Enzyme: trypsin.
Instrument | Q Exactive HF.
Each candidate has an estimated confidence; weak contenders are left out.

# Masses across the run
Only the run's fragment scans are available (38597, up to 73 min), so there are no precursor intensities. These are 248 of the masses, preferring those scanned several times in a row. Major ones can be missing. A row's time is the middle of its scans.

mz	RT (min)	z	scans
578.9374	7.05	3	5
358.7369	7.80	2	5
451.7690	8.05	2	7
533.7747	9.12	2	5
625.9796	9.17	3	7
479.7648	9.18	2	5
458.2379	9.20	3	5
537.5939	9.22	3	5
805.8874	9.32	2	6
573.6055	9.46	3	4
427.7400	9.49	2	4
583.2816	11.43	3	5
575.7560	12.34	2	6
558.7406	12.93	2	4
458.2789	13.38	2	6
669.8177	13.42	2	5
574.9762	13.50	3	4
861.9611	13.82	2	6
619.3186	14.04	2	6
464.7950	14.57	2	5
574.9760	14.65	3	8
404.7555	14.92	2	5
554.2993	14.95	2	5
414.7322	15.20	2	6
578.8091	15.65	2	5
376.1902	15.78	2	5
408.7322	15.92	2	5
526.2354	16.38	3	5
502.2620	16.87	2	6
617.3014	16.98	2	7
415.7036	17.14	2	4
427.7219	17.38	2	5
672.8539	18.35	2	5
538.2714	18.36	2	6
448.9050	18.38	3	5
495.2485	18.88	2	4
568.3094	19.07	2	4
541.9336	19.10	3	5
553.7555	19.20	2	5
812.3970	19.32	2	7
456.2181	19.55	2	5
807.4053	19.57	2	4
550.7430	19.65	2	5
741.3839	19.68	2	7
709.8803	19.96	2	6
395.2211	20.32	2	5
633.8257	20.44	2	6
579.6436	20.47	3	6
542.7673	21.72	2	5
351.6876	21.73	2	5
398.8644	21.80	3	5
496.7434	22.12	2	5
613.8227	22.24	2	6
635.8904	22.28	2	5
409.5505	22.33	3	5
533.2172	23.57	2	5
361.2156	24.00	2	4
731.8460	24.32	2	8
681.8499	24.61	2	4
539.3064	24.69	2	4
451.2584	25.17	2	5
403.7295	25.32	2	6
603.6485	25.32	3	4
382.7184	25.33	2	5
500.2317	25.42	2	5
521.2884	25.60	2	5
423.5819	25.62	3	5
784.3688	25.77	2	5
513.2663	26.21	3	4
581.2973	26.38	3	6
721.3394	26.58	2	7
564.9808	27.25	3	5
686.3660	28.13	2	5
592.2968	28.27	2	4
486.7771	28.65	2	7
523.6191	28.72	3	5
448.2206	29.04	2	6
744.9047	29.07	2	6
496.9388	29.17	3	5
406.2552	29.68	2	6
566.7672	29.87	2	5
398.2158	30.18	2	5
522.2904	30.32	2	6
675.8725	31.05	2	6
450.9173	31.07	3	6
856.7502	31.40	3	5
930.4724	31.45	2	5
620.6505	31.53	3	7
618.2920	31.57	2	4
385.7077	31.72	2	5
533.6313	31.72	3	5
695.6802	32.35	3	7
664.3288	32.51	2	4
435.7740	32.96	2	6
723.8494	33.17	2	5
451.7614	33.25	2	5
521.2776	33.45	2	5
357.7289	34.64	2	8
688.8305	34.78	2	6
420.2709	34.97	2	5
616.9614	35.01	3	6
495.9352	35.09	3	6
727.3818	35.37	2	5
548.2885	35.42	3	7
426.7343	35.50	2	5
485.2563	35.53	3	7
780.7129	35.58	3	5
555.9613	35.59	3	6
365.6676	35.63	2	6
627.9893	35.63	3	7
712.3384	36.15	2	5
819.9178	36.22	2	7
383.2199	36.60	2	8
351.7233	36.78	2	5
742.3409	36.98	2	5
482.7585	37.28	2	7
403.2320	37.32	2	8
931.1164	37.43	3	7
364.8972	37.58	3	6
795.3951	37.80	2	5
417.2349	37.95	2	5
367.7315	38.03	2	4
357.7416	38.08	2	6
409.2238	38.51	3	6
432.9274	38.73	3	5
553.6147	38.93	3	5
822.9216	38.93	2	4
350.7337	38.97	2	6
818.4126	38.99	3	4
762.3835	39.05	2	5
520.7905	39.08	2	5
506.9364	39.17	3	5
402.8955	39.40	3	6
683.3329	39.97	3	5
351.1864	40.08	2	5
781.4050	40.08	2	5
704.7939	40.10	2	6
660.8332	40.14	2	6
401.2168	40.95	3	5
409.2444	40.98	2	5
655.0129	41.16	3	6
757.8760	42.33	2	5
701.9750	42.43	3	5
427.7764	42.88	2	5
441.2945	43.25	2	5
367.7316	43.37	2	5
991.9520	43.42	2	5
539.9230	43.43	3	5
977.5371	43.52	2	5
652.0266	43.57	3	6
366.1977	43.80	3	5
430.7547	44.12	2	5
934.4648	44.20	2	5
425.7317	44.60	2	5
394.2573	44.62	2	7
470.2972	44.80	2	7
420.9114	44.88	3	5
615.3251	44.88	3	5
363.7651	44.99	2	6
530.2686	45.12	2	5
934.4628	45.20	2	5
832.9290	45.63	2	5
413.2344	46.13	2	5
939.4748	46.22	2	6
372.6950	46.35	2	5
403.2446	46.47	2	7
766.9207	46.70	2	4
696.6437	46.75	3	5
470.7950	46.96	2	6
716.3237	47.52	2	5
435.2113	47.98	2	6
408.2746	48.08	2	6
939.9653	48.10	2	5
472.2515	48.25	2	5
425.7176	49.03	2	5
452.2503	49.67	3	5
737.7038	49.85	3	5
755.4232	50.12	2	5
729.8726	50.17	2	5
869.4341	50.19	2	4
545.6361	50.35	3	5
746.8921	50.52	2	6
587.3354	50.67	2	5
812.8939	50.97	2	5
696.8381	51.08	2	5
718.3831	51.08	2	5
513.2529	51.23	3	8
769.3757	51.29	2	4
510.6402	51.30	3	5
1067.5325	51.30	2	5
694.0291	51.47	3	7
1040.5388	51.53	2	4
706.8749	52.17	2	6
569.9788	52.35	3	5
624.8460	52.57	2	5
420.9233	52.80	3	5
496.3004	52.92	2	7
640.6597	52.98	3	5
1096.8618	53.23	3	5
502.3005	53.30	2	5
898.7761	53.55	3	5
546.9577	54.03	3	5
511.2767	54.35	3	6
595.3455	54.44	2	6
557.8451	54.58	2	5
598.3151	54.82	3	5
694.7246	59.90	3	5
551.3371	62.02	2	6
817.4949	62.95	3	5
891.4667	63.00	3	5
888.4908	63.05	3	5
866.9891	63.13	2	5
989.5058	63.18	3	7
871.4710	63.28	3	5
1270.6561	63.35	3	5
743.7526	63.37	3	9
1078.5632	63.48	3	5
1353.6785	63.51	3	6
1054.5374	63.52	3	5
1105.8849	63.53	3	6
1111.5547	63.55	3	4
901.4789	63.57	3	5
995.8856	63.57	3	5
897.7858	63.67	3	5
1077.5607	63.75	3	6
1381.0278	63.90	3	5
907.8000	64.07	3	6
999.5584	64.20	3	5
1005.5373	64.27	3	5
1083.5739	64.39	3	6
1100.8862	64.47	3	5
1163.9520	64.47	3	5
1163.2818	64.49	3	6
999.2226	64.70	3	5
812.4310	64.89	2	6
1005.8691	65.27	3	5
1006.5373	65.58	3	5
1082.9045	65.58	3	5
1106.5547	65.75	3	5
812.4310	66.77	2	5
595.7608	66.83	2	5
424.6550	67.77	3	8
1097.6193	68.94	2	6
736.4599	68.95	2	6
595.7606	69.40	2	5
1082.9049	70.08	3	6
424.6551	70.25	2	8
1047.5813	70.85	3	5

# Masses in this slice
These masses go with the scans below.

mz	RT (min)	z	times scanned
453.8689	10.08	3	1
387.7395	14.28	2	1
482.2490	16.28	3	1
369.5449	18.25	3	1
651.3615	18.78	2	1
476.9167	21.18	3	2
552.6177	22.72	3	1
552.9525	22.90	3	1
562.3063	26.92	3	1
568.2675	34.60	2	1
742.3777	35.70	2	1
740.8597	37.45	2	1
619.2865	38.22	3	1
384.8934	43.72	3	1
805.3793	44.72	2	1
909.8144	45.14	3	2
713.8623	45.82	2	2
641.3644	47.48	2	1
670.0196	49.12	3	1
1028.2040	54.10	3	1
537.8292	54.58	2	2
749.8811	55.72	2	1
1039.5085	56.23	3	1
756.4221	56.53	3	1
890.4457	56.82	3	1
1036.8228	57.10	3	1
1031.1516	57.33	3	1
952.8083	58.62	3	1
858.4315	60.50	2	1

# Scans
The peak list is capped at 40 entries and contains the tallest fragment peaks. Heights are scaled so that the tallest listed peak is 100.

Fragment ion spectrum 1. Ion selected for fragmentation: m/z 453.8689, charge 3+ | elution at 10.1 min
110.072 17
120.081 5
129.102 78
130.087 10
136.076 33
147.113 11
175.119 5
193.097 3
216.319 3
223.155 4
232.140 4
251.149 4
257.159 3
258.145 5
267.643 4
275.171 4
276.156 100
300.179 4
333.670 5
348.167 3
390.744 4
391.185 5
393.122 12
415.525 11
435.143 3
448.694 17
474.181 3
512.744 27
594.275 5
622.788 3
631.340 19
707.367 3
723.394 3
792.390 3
Explained peaks:
- 175.119: y1 +R
- 232.140: y2 +G
- 276.156: y4²⁺ +YR
- 333.670: y5²⁺ +D
- 391.185: y6²⁺ +D
- 448.694: y7²⁺ +D
- 512.744: y8²⁺ +K
- 594.275: y9²⁺ +Y
- 622.788: y10²⁺ +G
- 415.525: y10³⁺
- 267.643: y4-NH3²⁺
- 474.181: internal-KDDD
- 136.076: Imm-Y
ID: DGYKDDDYRGR (confident, 99%)

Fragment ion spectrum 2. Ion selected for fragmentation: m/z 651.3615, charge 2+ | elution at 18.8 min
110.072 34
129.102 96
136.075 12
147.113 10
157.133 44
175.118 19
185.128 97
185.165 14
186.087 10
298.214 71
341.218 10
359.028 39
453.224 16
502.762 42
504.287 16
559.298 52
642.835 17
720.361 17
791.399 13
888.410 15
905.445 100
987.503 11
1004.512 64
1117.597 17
Explained peaks:
- 175.118: y1 +R
- 504.287: y4 +KSN
- 720.361: y6 +TD
- 791.399: y7 +A
- 905.445: y8 +N
- 453.224: y8²⁺
- 1004.512: y9 +V
- 502.762: y9²⁺
- 1117.597: y10 +L
- 559.298: y10²⁺
- 185.128: b2 +AI
- 298.214: b3 +L
- 888.410: y8-NH3
- 157.133: a2
- 186.087: internal-NA
ID: AILVNATDKSNR (confident, 98%)

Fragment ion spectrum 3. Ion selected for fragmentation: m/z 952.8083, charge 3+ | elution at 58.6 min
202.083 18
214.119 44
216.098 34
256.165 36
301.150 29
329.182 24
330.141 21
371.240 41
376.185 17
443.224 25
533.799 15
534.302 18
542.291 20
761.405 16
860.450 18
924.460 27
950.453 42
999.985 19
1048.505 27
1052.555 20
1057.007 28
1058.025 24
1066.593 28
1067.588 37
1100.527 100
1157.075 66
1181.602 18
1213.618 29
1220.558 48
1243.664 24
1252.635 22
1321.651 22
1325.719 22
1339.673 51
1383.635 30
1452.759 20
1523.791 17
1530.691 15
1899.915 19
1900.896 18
Explained peaks:
- 761.405: y5
- 924.460: y6 +Y
- 1052.555: y7 +K
- 1181.602: y8 +E
- 1252.635: y9 +A
- 1339.673: y10 +S
- 1452.759: y11 +L
- 1523.791: y12 +A
- 1899.915: y15 +C[Carbamidomethyl]TD
- 950.453: y15²⁺
- 999.985: y16²⁺ +V
- 1057.007: y17²⁺ +N
- 1100.527: y18²⁺ +S
- 1157.075: y19²⁺ +I
- 1213.618: y20²⁺ +L
- 214.119: b2 +VN
- 301.150: b3 +S
- 542.291: b5 +QL
- 1321.651: y10-H2O
- 1048.505: y17-NH3²⁺
- 202.083: internal-NS
- 216.098: internal-SQ
- 329.182: internal-SQL
- 330.141: internal-NSQ
- 443.224: internal-NSQL
ID: VNSQLISNVC[Carbamidomethyl]TDALSAEKYYYFIR with an M+2 precursor (confident, 99%)

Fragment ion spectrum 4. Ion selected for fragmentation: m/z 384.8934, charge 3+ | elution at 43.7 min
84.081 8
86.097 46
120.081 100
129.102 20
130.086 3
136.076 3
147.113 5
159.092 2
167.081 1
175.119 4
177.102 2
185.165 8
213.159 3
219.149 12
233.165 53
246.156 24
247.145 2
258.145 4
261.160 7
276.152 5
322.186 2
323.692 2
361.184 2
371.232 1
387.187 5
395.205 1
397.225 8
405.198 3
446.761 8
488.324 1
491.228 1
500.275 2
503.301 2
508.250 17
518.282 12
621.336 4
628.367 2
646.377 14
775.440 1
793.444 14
Explained peaks:
- 147.113: y1 +K
- 276.152: y2 +E
- 405.198: y3 +E
- 518.282: y4 +I
- 646.377: y5 +K
- 323.692: y5²⁺
- 793.444: y6 +F
- 397.225: y6²⁺
- 446.761: y7²⁺ +V
- 503.301: y8²⁺ +I
- 261.160: b2 +FI
- 129.102: y1-H2O
- 130.086: y1-NH3
- 258.145: y2-H2O
- 387.187: y3-H2O
- 500.275: y4-H2O
- 628.367: y5-H2O
- 775.440: y6-H2O
- 233.165: a2
- 185.165: internal-IV-CO
- 213.159: internal-IV
- 219.149: internal-VF-CO
- 247.145: internal-VF
- 488.324: internal-IVFK
- 84.081: Imm-K-NH3
- 86.097: Imm-L/I
- 120.081: Imm-F
ID: FIVFKIEEK (confident, 99%)

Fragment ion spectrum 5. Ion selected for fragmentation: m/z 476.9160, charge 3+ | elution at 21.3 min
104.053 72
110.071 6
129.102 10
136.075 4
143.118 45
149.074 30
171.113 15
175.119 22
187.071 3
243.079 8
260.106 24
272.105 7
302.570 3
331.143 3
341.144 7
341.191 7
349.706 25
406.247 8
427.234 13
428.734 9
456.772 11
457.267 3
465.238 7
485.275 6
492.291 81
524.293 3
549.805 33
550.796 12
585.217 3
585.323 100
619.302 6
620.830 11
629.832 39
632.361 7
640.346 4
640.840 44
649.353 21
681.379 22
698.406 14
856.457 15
Explained peaks:
- 175.119: y1 +R
- 698.406: y6
- 349.706: y6²⁺
- 406.247: y7²⁺ +L
- 456.772: y8²⁺ +T
- 492.291: y9²⁺ +A
- 549.805: y10²⁺ +D
- 585.323: y11²⁺ +A
- 649.353: y12²⁺ +Q
- 260.106: b2 +MQ
- 331.143: b3 +A
- 681.379: y6-NH3
- 341.191: y6-NH3²⁺
- 640.346: y12-H2O²⁺
- 640.840: y12-NH3²⁺
- 243.079: b2-NH3
- 619.302: b12-NH3²⁺
- 187.071: internal-AD
- 524.293: internal-PAAQR
- 104.053: Imm-M
ID: MQADATLPAAQRR (confident, 99%)

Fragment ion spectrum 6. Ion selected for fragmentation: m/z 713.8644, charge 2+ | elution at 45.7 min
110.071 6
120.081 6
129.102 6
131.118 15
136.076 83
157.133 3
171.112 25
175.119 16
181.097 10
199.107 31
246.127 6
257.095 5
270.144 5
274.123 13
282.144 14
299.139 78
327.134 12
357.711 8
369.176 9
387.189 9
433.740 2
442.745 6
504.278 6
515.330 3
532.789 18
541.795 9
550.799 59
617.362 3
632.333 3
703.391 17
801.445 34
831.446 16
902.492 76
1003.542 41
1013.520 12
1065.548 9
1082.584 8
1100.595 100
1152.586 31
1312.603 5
Explained peaks:
- 175.119: y1 +R
- 504.278: y4 +SLE
- 617.362: y5 +L
- 357.711: y6²⁺ +P
- 801.445: y7 +S
- 902.492: y8 +T
- 1003.542: y9 +T
- 1100.595: y10 +P
- 550.799: y10²⁺
- 632.333: y11²⁺ +Y
- 327.134: b2 +YY
- 442.745: y8-H2O²⁺
- 1082.584: y10-H2O
- 541.795: y10-H2O²⁺
- 299.139: a2
- 171.112: internal-PT-CO
- 181.097: internal-PT-H2O
- 199.107: internal-PT
- 387.189: internal-PTTS
- 136.076: Imm-Y
ID: YYPTTSPLSLER (confident, 99%)
Looks chimeric with: IC[Carbamidomethyl]SYAQGMNLLR, charge 2, m/z 713.35; its peaks: b2 274.123, y4 515.330, y6 703.391, y7 831.446, y9 1065.548, y10 1152.586

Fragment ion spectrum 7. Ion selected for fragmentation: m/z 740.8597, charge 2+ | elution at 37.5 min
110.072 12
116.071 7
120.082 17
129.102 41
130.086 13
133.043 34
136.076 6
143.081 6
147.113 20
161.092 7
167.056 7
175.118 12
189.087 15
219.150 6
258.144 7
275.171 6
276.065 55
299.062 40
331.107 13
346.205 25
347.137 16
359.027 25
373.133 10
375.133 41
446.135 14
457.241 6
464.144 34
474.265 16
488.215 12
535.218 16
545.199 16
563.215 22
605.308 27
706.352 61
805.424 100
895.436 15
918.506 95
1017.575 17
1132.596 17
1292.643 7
Explained peaks:
- 147.113: y1 +K
- 275.171: y2 +Q
- 346.205: y3 +A
- 474.265: y4 +Q
- 605.308: y5 +M
- 706.352: y6 +T
- 805.424: y7 +V
- 918.506: y8 +I
- 1017.575: y9 +V
- 1132.596: y10 +D
- 1292.643: y11 +C[Carbamidomethyl]
- 189.087: b2 +ST
- 464.144: b4 +C[Carbamidomethyl]D
- 563.215: b5 +V
- 129.102: y1-H2O
- 130.086: y1-NH3
- 258.144: y2-NH3
- 457.241: y4-NH3
- 331.107: b3-H2O
- 446.135: b4-H2O
- 545.199: b5-H2O
- 161.092: a2
- 535.218: a5
- 276.065: internal-C[Carbamidomethyl]D
- 375.133: internal-C[Carbamidomethyl]DV
- 488.215: internal-C[Carbamidomethyl]DVI
- 133.043: Imm-C(cam)
ID: STC[Carbamidomethyl]DVIVTMQAQK (confident, 99%)

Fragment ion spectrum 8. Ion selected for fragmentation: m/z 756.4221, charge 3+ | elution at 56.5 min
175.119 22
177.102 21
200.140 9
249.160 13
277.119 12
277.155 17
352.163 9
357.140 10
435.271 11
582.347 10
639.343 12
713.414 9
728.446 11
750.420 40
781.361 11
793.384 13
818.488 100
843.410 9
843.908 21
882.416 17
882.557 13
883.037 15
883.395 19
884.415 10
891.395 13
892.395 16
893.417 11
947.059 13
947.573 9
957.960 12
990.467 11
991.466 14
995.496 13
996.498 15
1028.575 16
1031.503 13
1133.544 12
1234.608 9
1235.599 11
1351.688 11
Explained peaks: no ion series assigned
ID: none found

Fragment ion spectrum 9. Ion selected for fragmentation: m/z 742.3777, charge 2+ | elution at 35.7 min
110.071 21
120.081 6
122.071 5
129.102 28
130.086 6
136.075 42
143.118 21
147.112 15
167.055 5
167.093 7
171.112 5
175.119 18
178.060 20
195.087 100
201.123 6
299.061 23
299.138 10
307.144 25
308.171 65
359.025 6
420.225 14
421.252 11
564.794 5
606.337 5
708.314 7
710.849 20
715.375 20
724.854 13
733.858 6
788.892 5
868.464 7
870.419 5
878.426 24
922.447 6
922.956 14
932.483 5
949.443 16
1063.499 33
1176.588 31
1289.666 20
Explained peaks:
- 147.112: y1 +K
- 307.144: y2 +C[Carbamidomethyl]
- 420.225: y3 +L
- 708.314: y5 +C[Carbamidomethyl]Q
- 878.426: y7 +GI
- 949.443: y8 +A
- 1063.499: y9 +N
- 1176.588: y10 +L
- 1289.666: y11 +L
- 195.087: b2 +GH
- 308.171: b3 +L
- 421.252: b4 +L
- 606.337: b6 +NA
- 129.102: y1-H2O
- 130.086: y1-NH3
- 167.093: a2
- 733.858: precursor-NH3²⁺
- 143.118: internal-GI-CO
- 171.112: internal-GI
- 110.071: Imm-H
ID: GHLLNAGIC[Carbamidomethyl]QLC[Carbamidomethyl]K (confident, 99%)

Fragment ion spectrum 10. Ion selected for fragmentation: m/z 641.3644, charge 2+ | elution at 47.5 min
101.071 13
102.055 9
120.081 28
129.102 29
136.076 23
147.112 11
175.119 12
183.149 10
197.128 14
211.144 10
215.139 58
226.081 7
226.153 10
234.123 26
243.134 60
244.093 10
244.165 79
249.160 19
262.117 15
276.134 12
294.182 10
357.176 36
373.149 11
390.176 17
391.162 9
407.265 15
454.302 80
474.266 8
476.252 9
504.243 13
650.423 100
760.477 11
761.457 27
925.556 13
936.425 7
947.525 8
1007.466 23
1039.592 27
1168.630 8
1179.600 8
Explained peaks:
- 147.112: y1 +K
- 244.165: y2 +P
- 454.302: y4 +PL
- 650.423: y6 +PV
- 925.556: y8 +FQ
- 1039.592: y9 +N
- 1168.630: y10 +E
- 243.134: b2 +IE
- 357.176: b3 +N
- 504.243: b4 +F
- 129.102: y1-H2O
- 226.153: y2-H2O
- 761.457: y7-NH3
- 215.139: a2
- 476.252: a4
- 183.149: internal-PL-CO
- 197.128: internal-PV
- 211.144: internal-PL
- 226.081: internal-EN-H2O
- 234.123: internal-NF-CO
- 244.093: internal-EN
- 262.117: internal-NF
- 276.134: internal-FQ
- 294.182: internal-PVP
- 373.149: internal-ENF-H2O
- 390.176: internal-NFQ
- 391.162: internal-ENF
- 407.265: internal-PVPL
- 101.071: Imm-Q
- 102.055: Imm-E
- 120.081: Imm-F
ID: IENFQPVPLPK (confident, 99%)

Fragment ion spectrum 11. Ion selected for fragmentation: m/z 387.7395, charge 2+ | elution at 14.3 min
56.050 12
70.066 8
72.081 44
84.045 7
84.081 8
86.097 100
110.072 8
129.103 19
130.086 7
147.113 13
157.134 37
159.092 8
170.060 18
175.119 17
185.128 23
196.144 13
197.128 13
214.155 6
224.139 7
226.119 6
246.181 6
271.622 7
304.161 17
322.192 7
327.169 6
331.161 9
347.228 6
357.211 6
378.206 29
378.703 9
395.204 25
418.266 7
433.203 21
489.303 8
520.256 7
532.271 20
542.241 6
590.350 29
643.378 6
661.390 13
Explained peaks:
- 147.113: y1 +K
- 246.181: y2 +V
- 347.228: y3 +T
- 418.266: y4 +A
- 489.303: y5 +A
- 590.350: y6 +T
- 661.390: y7 +A
- 185.128: b2 +LA
- 357.211: b4 +TA
- 129.103: y1-H2O
- 130.086: y1-NH3
- 643.378: y7-H2O
- 322.192: y7-H2O²⁺
- 157.134: a2
- 72.081: Imm-V
- 84.081: Imm-K-NH3
- 86.097: Imm-L/I
ID: LATAATVK (confident, 99%)

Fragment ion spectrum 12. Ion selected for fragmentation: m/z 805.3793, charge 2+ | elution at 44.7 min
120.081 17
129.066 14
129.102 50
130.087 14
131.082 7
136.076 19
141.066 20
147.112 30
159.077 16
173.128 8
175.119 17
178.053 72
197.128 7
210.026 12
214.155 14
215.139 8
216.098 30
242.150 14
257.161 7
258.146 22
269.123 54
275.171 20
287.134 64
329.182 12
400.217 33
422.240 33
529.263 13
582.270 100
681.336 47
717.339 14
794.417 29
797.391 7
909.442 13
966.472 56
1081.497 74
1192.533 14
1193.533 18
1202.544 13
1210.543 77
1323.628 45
Explained peaks:
- 147.112: y1 +K
- 275.171: y2 +Q
- 422.240: y3 +F
- 582.270: y4 +C[Carbamidomethyl]
- 681.336: y5 +V
- 794.417: y6 +I
- 909.442: y7 +D
- 966.472: y8 +G
- 1081.497: y9 +D
- 1210.543: y10 +E
- 1323.628: y11 +L
- 159.077: b2 +AS
- 287.134: b3 +Q
- 400.217: b4 +L
- 529.263: b5 +E
- 129.102: y1-H2O
- 130.087: y1-NH3
- 257.161: y2-H2O
- 258.146: y2-NH3
- 1192.533: y10-H2O
- 717.339: y12-H2O²⁺
- 141.066: b2-H2O
- 269.123: b3-H2O
- 131.082: a2
- 214.155: internal-QL-CO
- 216.098: internal-SQ
- 242.150: internal-QL
- 329.182: internal-SQL
- 120.081: Imm-F
- 1193.533: y10-H2O iso1
ID: ASQLEDGDIVC[Carbamidomethyl]FQK (confident, 99%)

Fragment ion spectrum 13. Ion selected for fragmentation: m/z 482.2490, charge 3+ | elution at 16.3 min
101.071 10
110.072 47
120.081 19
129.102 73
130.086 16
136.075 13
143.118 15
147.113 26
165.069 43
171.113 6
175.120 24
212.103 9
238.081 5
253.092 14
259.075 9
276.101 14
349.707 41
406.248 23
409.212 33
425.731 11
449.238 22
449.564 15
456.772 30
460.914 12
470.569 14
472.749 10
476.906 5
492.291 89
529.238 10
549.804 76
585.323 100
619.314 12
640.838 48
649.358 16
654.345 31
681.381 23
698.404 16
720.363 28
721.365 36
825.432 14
Against scan 5, the neutral mass is about 16.00 Da heavier. The peaks in common include that scan's y6, y6²⁺, y7²⁺, y8²⁺, y9²⁺, y10²⁺, y11²⁺ and y12²⁺. Shifted by that mass: scan 5's b2 to 276.101.
Explained peaks:
- 175.120: y1 +R
- 698.404: y6
- 349.707: y6²⁺
- 406.248: y7²⁺ +L
- 456.772: y8²⁺ +T
- 492.291: y9²⁺ +A
- 549.804: y10²⁺ +D
- 585.323: y11²⁺ +A
- 649.358: y12²⁺ +Q
- 276.101: b2 +M[Oxidation]Q
- 681.381: y6-NH3
- 640.838: y12-NH3²⁺
- 212.103: b2-CH4SO
- 259.075: b2-NH3
- 460.914: precursor-CH4SO³⁺
- 101.071: Imm-Q
ID: M[Oxidation]QADATLPAAQRR (confident, 99%)

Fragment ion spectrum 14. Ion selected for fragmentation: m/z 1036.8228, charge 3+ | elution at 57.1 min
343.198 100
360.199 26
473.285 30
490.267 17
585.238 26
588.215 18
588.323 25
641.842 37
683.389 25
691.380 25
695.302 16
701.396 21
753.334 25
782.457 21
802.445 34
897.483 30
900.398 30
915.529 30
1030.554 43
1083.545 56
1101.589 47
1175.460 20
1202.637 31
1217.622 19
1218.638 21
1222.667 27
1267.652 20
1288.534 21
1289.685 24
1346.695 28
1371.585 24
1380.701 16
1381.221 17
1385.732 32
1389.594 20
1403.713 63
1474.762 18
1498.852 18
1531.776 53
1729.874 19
Explained peaks:
- 1289.685: y12
- 1346.695: y13 +G
- 1403.713: y14 +G
- 1474.762: y15 +A
- 1531.776: y16 +G
- 753.334: b7
- 900.398: b8 +F
- 1175.460: b10 +C[Carbamidomethyl]D
- 1288.534: b11 +I
- 1389.594: b12 +T
- 695.302: b12²⁺
- 1385.732: y14-H2O
- 1371.585: b12-H2O
ID: M[Oxidation]VAHNPSFC[Carbamidomethyl]DITWGAGGTTADLTLEIANK with an M+2 precursor (probable, 85%)

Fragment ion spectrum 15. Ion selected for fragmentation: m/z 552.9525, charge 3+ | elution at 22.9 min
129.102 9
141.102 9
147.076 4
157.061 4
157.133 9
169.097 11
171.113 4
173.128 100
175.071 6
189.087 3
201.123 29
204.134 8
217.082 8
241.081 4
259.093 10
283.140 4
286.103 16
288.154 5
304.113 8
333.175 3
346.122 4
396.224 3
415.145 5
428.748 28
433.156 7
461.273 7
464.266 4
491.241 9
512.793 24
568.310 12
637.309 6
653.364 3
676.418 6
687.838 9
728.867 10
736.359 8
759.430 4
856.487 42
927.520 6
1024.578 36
Explained peaks:
- 676.418: y5
- 637.309: y10²⁺
- 687.838: y11²⁺ +T
- 736.359: y12²⁺ +P
- 491.241: y12³⁺
- 157.133: a2
ID: ALPTESDEHPKIYR with an M+1 precursor (likely, 70%); alternatively ALPSETDEHPKIYR with an M+1 precursor (unlikely, 5%)

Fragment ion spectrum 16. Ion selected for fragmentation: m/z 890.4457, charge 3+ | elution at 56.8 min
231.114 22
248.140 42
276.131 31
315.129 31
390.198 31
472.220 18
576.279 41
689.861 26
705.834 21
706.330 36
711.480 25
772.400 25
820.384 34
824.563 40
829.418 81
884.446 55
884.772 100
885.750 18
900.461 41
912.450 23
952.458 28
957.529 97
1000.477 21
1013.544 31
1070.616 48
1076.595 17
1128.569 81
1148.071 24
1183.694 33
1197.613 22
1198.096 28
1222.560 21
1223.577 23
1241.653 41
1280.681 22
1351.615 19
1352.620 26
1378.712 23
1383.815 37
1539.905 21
Explained peaks: no ion series assigned
ID: none found

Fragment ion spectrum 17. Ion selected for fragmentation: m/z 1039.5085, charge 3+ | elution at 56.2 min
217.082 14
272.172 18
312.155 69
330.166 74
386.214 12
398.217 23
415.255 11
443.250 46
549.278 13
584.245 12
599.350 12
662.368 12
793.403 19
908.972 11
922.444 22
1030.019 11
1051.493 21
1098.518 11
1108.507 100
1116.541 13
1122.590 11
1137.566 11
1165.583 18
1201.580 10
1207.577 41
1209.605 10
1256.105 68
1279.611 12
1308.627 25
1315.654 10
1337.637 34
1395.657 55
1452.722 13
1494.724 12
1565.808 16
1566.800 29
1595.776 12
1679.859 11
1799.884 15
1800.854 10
Explained peaks: no ion series assigned
ID: no peptide assigned

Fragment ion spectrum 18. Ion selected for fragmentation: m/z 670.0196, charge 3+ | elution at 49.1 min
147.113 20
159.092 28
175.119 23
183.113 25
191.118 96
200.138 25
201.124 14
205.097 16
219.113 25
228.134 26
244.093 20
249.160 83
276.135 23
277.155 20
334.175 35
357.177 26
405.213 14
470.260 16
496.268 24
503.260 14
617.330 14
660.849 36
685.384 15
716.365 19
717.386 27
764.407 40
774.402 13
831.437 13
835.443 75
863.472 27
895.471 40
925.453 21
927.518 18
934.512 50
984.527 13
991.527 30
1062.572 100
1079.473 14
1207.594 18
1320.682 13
Explained peaks: no ion series assigned
ID: no peptide assigned

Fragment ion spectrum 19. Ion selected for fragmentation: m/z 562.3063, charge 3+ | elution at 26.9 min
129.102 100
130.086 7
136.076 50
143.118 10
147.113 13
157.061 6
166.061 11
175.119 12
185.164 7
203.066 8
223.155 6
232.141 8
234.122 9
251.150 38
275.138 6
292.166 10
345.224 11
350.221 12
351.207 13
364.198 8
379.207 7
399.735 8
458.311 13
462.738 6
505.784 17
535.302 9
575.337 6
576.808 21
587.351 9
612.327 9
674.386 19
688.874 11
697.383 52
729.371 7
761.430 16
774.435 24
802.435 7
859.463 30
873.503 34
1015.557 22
Explained peaks:
- 175.119: y1 +R
- 232.141: y2 +G
- 345.224: y3 +L
- 458.311: y4 +I
- 587.351: y5 +E
- 674.386: y6 +S
- 802.435: y7 +Q
- 859.463: y8 +G
- 1015.557: y10 +GV
- 576.808: y11²⁺ +H
- 612.327: y12²⁺ +A
- 697.383: y14²⁺ +GI
- 761.430: y15²⁺ +K
- 292.166: b2 +YK
- 364.198: b7²⁺
- 688.874: y14-NH3²⁺
- 275.138: b2-NH3
- 379.207: internal-GIAH
- 136.076: Imm-Y
ID: YKGIAHGVGQSEILGR (probable, 90%)

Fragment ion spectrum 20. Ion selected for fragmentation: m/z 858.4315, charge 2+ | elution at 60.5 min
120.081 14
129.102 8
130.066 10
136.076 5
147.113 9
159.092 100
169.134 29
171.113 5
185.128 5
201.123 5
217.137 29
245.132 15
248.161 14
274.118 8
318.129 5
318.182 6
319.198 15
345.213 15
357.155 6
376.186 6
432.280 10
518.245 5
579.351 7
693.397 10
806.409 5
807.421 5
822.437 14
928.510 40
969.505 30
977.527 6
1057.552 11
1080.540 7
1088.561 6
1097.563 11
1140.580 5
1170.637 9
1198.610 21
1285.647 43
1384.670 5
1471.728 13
Explained peaks:
- 147.113: y1 +K
- 248.161: y2 +T
- 319.198: y3 +A
- 432.280: y4 +L
- 579.351: y5 +F
- 693.397: y6 +N
- 822.437: y7 +E
- 969.505: y8 +F
- 1097.563: y9 +Q
- 1198.610: y10 +T
- 1285.647: y11 +S
- 1471.728: y12 +W
- 245.132: b2 +LM
- 518.245: b4 +WS
- 129.102: y1-H2O
- 1080.540: y9-NH3
- 217.137: a2
- 185.128: internal-LA
- 274.118: internal-WS
- 318.129: internal-MW
- 120.081: Imm-F
- 159.092: Imm-W
ID: LMWSTQFENFLATK (probable, 90%)

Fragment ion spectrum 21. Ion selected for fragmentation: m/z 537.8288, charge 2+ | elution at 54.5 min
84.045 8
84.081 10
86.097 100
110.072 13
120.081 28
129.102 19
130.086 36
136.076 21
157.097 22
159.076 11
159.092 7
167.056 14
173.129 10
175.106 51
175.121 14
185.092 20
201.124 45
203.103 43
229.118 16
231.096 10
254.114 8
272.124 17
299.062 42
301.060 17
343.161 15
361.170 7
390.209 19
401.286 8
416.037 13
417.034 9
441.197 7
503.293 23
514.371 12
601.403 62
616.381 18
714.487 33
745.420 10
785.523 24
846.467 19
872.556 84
Explained peaks:
- 175.121: y1 +R
- 401.286: y3 +IL
- 514.371: y4 +L
- 714.487: y6 +VT
- 785.523: y7 +A
- 872.556: y8 +S
- 203.103: b2 +TT
- 361.170: b4 +SA
- 185.092: b2-H2O
- 272.124: b3-H2O
- 343.161: b4-H2O
- 175.106: a2
- 159.076: internal-SA
- 173.129: internal-VT-CO
- 201.124: internal-VT
- 86.097: Imm-L/I
ID: TTSAVTLILR (confident, 99%)
Looks chimeric with: DITEIIASGR, charge 2, m/z 537.79; its peaks: b2 229.118, y4 390.209, y5 503.293, y6 616.381, y7 745.420, y8 846.467

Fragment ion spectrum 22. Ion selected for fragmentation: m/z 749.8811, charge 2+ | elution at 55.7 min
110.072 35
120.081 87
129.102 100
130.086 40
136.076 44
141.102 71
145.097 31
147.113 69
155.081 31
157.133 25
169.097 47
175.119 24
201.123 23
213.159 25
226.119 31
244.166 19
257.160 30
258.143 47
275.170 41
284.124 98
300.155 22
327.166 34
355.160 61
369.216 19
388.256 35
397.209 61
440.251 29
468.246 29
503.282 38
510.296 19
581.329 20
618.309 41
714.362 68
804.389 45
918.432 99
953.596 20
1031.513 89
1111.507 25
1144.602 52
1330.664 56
Explained peaks:
- 147.113: y1 +K
- 275.170: y2 +Q
- 388.256: y3 +I
- 503.282: y4 +D
- 618.309: y5 +D
- 804.389: y6 +W
- 918.432: y7 +N
- 1031.513: y8 +L
- 1144.602: y9 +L
- 1330.664: y11 +GE
- 714.362: y12²⁺ +P
- 169.097: b2 +AP
- 226.119: b3 +G
- 355.160: b4 +E
- 468.246: b5 +L
- 581.329: b6 +L
- 1111.507: b10
- 129.102: y1-H2O
- 130.086: y1-NH3
- 257.160: y2-H2O
- 258.143: y2-NH3
- 141.102: a2
- 327.166: a4
- 440.251: a5
- 155.081: internal-PG
- 284.124: internal-PGE
- 300.155: internal-GEL
- 397.209: internal-PGEL
- 510.296: internal-PGELL
ID: APGELLNWDDIQK (confident, 99%)

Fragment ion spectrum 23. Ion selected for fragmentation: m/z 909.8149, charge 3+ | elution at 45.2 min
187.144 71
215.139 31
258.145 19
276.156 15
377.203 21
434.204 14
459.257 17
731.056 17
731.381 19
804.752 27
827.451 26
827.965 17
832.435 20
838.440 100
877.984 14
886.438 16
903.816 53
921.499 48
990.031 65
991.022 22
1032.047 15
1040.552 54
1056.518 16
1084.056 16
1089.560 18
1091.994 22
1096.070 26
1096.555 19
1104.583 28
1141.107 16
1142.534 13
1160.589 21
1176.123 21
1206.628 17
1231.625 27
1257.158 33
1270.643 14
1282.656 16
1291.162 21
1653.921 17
Explained peaks:
- 276.156: y2 +EK
- 377.203: y3 +T
- 459.257: y8²⁺
- 1089.560: y10 +GD
- 1160.589: y11 +A
- 1231.625: y12 +A
- 1653.921: y16
- 827.451: y16²⁺
- 877.984: y17²⁺ +T
- 921.499: y18²⁺ +S
- 990.031: y19²⁺ +H
- 1040.552: y20²⁺ +T
- 1104.583: y21²⁺ +Q
- 1206.628: y23²⁺ +GF
- 804.752: y23³⁺
- 1257.158: y24²⁺ +T
- 838.440: y24³⁺
- 215.139: b2 +TI
- 886.438: b8
- 1270.643: b12
- 1084.056: b21²⁺
- 1176.123: b23²⁺ +LA
- 1291.162: b25²⁺ +TE
- 258.145: y2-H2O
- 1032.047: y20-NH3²⁺
- 1096.070: y21-NH3²⁺
- 731.381: b7-H2O
- 1056.518: b10-H2O
- 1282.656: b25-NH3²⁺
- 187.144: a2
- 903.816: precursor-H2O³⁺
- 434.204: internal-TGFQ
ID: TITGFQTHSTPVLLAAGDRAELATEK (confident, 99%)

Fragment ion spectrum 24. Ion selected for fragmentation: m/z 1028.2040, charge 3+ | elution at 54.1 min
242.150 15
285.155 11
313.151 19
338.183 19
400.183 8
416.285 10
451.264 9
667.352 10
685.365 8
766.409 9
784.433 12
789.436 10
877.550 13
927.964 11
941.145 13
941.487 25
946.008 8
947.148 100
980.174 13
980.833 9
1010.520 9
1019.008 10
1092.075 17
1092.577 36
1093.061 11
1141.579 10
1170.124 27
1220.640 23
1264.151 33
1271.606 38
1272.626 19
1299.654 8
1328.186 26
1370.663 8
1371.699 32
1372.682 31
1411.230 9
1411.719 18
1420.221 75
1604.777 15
Explained peaks:
- 416.285: y4
- 877.550: y8
- 789.436: y15²⁺
- 946.008: y18²⁺ +ALE
- 1010.520: y19²⁺ +E
- 1092.075: y20²⁺ +Y
- 1170.124: y22²⁺ +GV
- 1220.640: y23²⁺ +T
- 1264.151: y24²⁺ +S
- 1299.654: y25²⁺ +A
- 1328.186: y26²⁺ +G
- 1371.699: y27²⁺ +S
- 1420.221: y28²⁺ +P
- 947.148: y28³⁺
- 980.174: y29³⁺ +V
- 242.150: b3 +AAV
- 1411.230: b29²⁺
- 1411.719: y28-NH3²⁺
- 313.151: internal-PSGA
- 400.183: internal-PSGAS
- 1092.577: y20²⁺ iso1
ID: AAVPSGASTGVYEALELRDGGSDYLGKGVLK with an M+2 precursor (probable, 90%)

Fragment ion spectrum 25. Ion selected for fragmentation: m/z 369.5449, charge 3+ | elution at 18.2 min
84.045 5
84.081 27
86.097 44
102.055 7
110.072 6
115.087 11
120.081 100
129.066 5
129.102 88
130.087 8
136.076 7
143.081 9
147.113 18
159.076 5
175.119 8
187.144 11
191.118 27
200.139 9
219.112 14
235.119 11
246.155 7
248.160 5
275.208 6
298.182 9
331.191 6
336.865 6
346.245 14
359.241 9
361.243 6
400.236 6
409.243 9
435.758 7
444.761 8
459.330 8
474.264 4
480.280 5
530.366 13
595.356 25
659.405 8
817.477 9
Explained peaks:
- 147.113: y1 +K
- 275.208: y2 +K
- 346.245: y3 +A
- 459.330: y4 +I
- 530.366: y5 +A
- 659.405: y6 +E
- 817.477: y8 +GT
- 409.243: y8²⁺
- 444.761: y9²⁺ +A
- 480.280: y10²⁺ +A
- 219.112: b2 +FA
- 129.102: y1-H2O
- 130.087: y1-NH3
- 400.236: y8-H2O²⁺
- 435.758: y9-H2O²⁺
- 191.118: a2
- 115.087: internal-AA-CO
- 129.066: internal-AG
- 143.081: internal-AA
- 159.076: internal-GT
- 200.139: internal-AK
- 84.045: Imm-E-H2O
- 84.081: Imm-K-NH3
- 86.097: Imm-L/I
- 102.055: Imm-E
- 120.081: Imm-F
ID: FAAGTEAIAKK (confident, 99%)

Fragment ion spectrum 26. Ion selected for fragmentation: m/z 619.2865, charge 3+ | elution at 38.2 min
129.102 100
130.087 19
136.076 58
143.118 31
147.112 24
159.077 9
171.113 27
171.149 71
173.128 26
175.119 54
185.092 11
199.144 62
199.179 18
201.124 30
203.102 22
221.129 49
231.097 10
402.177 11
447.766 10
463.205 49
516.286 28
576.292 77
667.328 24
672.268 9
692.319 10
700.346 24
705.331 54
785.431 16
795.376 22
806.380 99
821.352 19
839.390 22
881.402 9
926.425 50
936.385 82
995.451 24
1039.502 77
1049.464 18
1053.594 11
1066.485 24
Explained peaks:
- 175.119: y1 +R
- 463.205: y3 +C[Carbamidomethyl]Q
- 576.292: y4 +I
- 705.331: y5 +E
- 806.380: y6 +T
- 402.177: b3 +YTH
- 821.352: b8
- 936.385: b9 +D
- 1049.464: b10 +I
- 136.076: Imm-Y
ID: YTHGFSGADITEIC[Carbamidomethyl]QR with an M+1 precursor (confident, 99%)

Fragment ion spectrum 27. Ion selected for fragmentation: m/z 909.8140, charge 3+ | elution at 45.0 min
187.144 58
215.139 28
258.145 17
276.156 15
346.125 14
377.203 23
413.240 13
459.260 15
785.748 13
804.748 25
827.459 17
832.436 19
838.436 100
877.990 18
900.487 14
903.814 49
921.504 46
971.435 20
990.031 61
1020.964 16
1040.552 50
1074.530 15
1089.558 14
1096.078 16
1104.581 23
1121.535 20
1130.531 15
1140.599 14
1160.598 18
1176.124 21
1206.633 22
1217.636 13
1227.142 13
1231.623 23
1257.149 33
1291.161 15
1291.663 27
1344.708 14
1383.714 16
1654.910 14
The same precursor as scan 23 and at about the same time. Shared peaks include that scan's y17²⁺, y18²⁺, y19²⁺, y20²⁺, y21²⁺, y23²⁺, y24²⁺ and y24³⁺.
Explained peaks:
- 276.156: y2 +EK
- 377.203: y3 +T
- 459.260: y8²⁺
- 1089.558: y10 +GD
- 1160.598: y11 +A
- 1231.623: y12 +A
- 1344.708: y13 +L
- 827.459: y16²⁺ +PVL
- 877.990: y17²⁺ +T
- 921.504: y18²⁺ +S
- 990.031: y19²⁺ +H
- 1040.552: y20²⁺ +T
- 1104.581: y21²⁺ +Q
- 1206.633: y23²⁺ +GF
- 1257.149: y24²⁺ +T
- 838.436: y24³⁺
- 215.139: b2 +TI
- 1074.530: b10
- 1383.714: b13 +PVL
- 1140.599: b22²⁺
- 1176.124: b23²⁺ +A
- 1291.161: b25²⁺ +TE
- 258.145: y2-H2O
- 900.487: y8-NH3
- 1096.078: y21-NH3²⁺
- 1217.636: b24-H2O²⁺
- 187.144: a2
- 903.814: precursor-H2O³⁺
- 1291.663: b25²⁺ iso1
ID: TITGFQTHSTPVLLAAGDRAELATEK (confident, 99%)

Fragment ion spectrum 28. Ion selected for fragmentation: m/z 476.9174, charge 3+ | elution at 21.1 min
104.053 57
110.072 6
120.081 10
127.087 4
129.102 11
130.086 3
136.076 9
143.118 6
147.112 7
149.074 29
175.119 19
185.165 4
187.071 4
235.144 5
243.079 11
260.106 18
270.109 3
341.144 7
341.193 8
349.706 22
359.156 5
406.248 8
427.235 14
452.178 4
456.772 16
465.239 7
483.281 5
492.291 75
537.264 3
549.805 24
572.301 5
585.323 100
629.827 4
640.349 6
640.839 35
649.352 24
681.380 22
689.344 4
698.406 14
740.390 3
The same precursor as scan 5 and at about the same time. Shared peaks include scan 5's y6, y6²⁺, y7²⁺, y8²⁺, y9²⁺, y10²⁺, y11²⁺ and y12²⁺.
Explained peaks:
- 175.119: y1 +R
- 698.406: y6
- 349.706: y6²⁺
- 406.248: y7²⁺ +L
- 456.772: y8²⁺ +T
- 492.291: y9²⁺ +A
- 549.805: y10²⁺ +D
- 585.323: y11²⁺ +A
- 649.352: y12²⁺ +Q
- 260.106: b2 +MQ
- 681.380: y6-NH3
- 341.193: y6-NH3²⁺
- 483.281: y9-H2O²⁺
- 640.349: y12-H2O²⁺
- 640.839: y12-NH3²⁺
- 243.079: b2-NH3
- 187.071: internal-AD
- 359.156: internal-ADAT
- 104.053: Imm-M
ID: MQADATLPAAQRR (confident, 99%)

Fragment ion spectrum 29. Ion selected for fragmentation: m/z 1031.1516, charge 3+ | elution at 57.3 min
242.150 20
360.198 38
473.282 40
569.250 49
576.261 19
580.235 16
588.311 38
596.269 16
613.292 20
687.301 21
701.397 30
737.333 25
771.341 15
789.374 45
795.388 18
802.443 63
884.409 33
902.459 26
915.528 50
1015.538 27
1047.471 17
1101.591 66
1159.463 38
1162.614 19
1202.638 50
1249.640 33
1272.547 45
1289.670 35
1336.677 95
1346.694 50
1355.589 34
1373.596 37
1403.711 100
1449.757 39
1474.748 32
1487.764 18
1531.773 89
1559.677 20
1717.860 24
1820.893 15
Explained peaks:
- 1289.670: y12
- 1346.694: y13 +G
- 1403.711: y14 +G
- 1474.748: y15 +A
- 1531.773: y16 +G
- 1717.860: y17 +W
- 737.333: b7
- 884.409: b8 +F
- 1159.463: b10 +C[Carbamidomethyl]D
- 580.235: b10²⁺
- 1272.547: b11 +I
- 1373.596: b12 +T
- 687.301: b12²⁺
- 1559.677: b13 +W
- 1355.589: b12-H2O
- 771.341: b13-H2O²⁺
ID: MVAHNPSFC[Carbamidomethyl]DITWGAGGTTADLTLEIANK with an M+1 precursor (probable, 90%)

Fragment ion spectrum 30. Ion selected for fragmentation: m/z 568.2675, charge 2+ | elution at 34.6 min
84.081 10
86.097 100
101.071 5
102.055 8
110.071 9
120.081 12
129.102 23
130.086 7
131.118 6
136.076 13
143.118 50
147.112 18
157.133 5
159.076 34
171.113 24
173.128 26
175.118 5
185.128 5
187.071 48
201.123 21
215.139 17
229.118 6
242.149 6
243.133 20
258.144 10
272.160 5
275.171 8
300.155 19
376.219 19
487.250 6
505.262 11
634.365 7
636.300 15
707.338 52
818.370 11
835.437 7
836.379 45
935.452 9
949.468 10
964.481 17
Explained peaks:
- 147.112: y1 +K
- 275.171: y2 +Q
- 376.219: y3 +T
- 505.262: y4 +E
- 636.300: y5 +M
- 707.338: y6 +A
- 836.379: y7 +E
- 949.468: y8 +L
- 187.071: b2 +DA
- 300.155: b3 +L
- 129.102: y1-H2O
- 130.086: y1-NH3
- 258.144: y2-NH3
- 487.250: y4-H2O
- 818.370: y7-H2O
- 159.076: a2
- 272.160: a3
- 157.133: internal-AL-CO
- 185.128: internal-AL
- 215.139: internal-LE-CO
- 243.133: internal-LE
- 84.081: Imm-K-NH3
- 86.097: Imm-L/I
- 101.071: Imm-Q
- 102.055: Imm-E
ID: DALEAMETQK (confident, 99%)

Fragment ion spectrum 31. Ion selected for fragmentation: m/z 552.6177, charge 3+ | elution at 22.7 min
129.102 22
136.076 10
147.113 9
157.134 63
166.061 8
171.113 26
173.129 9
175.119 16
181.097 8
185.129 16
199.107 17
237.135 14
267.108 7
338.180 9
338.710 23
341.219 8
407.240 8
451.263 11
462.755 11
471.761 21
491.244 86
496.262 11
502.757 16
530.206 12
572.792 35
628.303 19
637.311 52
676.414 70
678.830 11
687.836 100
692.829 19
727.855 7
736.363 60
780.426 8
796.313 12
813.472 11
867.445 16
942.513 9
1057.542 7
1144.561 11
Explained peaks:
- 175.119: y1 +R
- 338.180: y2 +Y
- 451.263: y3 +I
- 676.414: y5 +PK
- 338.710: y5²⁺
- 813.472: y6 +H
- 407.240: y6²⁺
- 942.513: y7 +E
- 471.761: y7²⁺
- 1057.542: y8 +D
- 572.792: y9²⁺ +S
- 637.311: y10²⁺ +E
- 687.836: y11²⁺ +T
- 736.363: y12²⁺ +P
- 491.244: y12³⁺
- 185.129: b2 +AL
- 462.755: y7-H2O²⁺
- 628.303: y10-H2O²⁺
- 678.830: y11-H2O²⁺
- 727.855: y12-NH3²⁺
- 157.134: a2
- 171.113: internal-PT-CO
- 181.097: internal-PT-H2O
- 199.107: internal-PT
- 267.108: internal-EH
- 530.206: internal-PTESD
- 136.076: Imm-Y
ID: ALPTESDEHPKIYR (confident, 99%)

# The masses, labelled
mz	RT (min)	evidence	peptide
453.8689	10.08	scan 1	DGYKDDDYRGR
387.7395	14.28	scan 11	LATAATVK
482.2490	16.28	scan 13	M[Oxidation]QADATLPAAQRR
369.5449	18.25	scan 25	FAAGTEAIAKK
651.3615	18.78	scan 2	AILVNATDKSNR
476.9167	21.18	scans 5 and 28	MQADATLPAAQRR
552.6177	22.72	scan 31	ALPTESDEHPKIYR
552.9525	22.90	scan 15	ALPTESDEHPKIYR with an M+1 precursor (uncertain)
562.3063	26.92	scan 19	YKGIAHGVGQSEILGR
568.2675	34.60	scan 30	DALEAMETQK
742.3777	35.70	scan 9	GHLLNAGIC[Carbamidomethyl]QLC[Carbamidomethyl]K
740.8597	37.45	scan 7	STC[Carbamidomethyl]DVIVTMQAQK
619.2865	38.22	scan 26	YTHGFSGADITEIC[Carbamidomethyl]QR with an M+1 precursor
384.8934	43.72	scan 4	FIVFKIEEK
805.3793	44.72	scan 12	ASQLEDGDIVC[Carbamidomethyl]FQK
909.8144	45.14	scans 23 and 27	TITGFQTHSTPVLLAAGDRAELATEK
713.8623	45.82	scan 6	YYPTTSPLSLER
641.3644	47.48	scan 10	IENFQPVPLPK
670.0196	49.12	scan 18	unknown
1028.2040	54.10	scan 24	AAVPSGASTGVYEALELRDGGSDYLGKGVLK with an M+2 precursor
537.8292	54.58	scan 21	TTSAVTLILR
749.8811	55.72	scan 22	APGELLNWDDIQK
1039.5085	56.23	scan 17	unknown
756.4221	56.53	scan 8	unknown
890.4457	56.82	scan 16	unknown
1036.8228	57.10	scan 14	M[Oxidation]VAHNPSFC[Carbamidomethyl]DITWGAGGTTADLTLEIANK with an M+2 precursor
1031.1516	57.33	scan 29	MVAHNPSFC[Carbamidomethyl]DITWGAGGTTADLTLEIANK with an M+1 precursor
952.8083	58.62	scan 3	VNSQLISNVC[Carbamidomethyl]TDALSAEKYYYFIR with an M+2 precursor
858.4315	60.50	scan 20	LMWSTQFENFLATK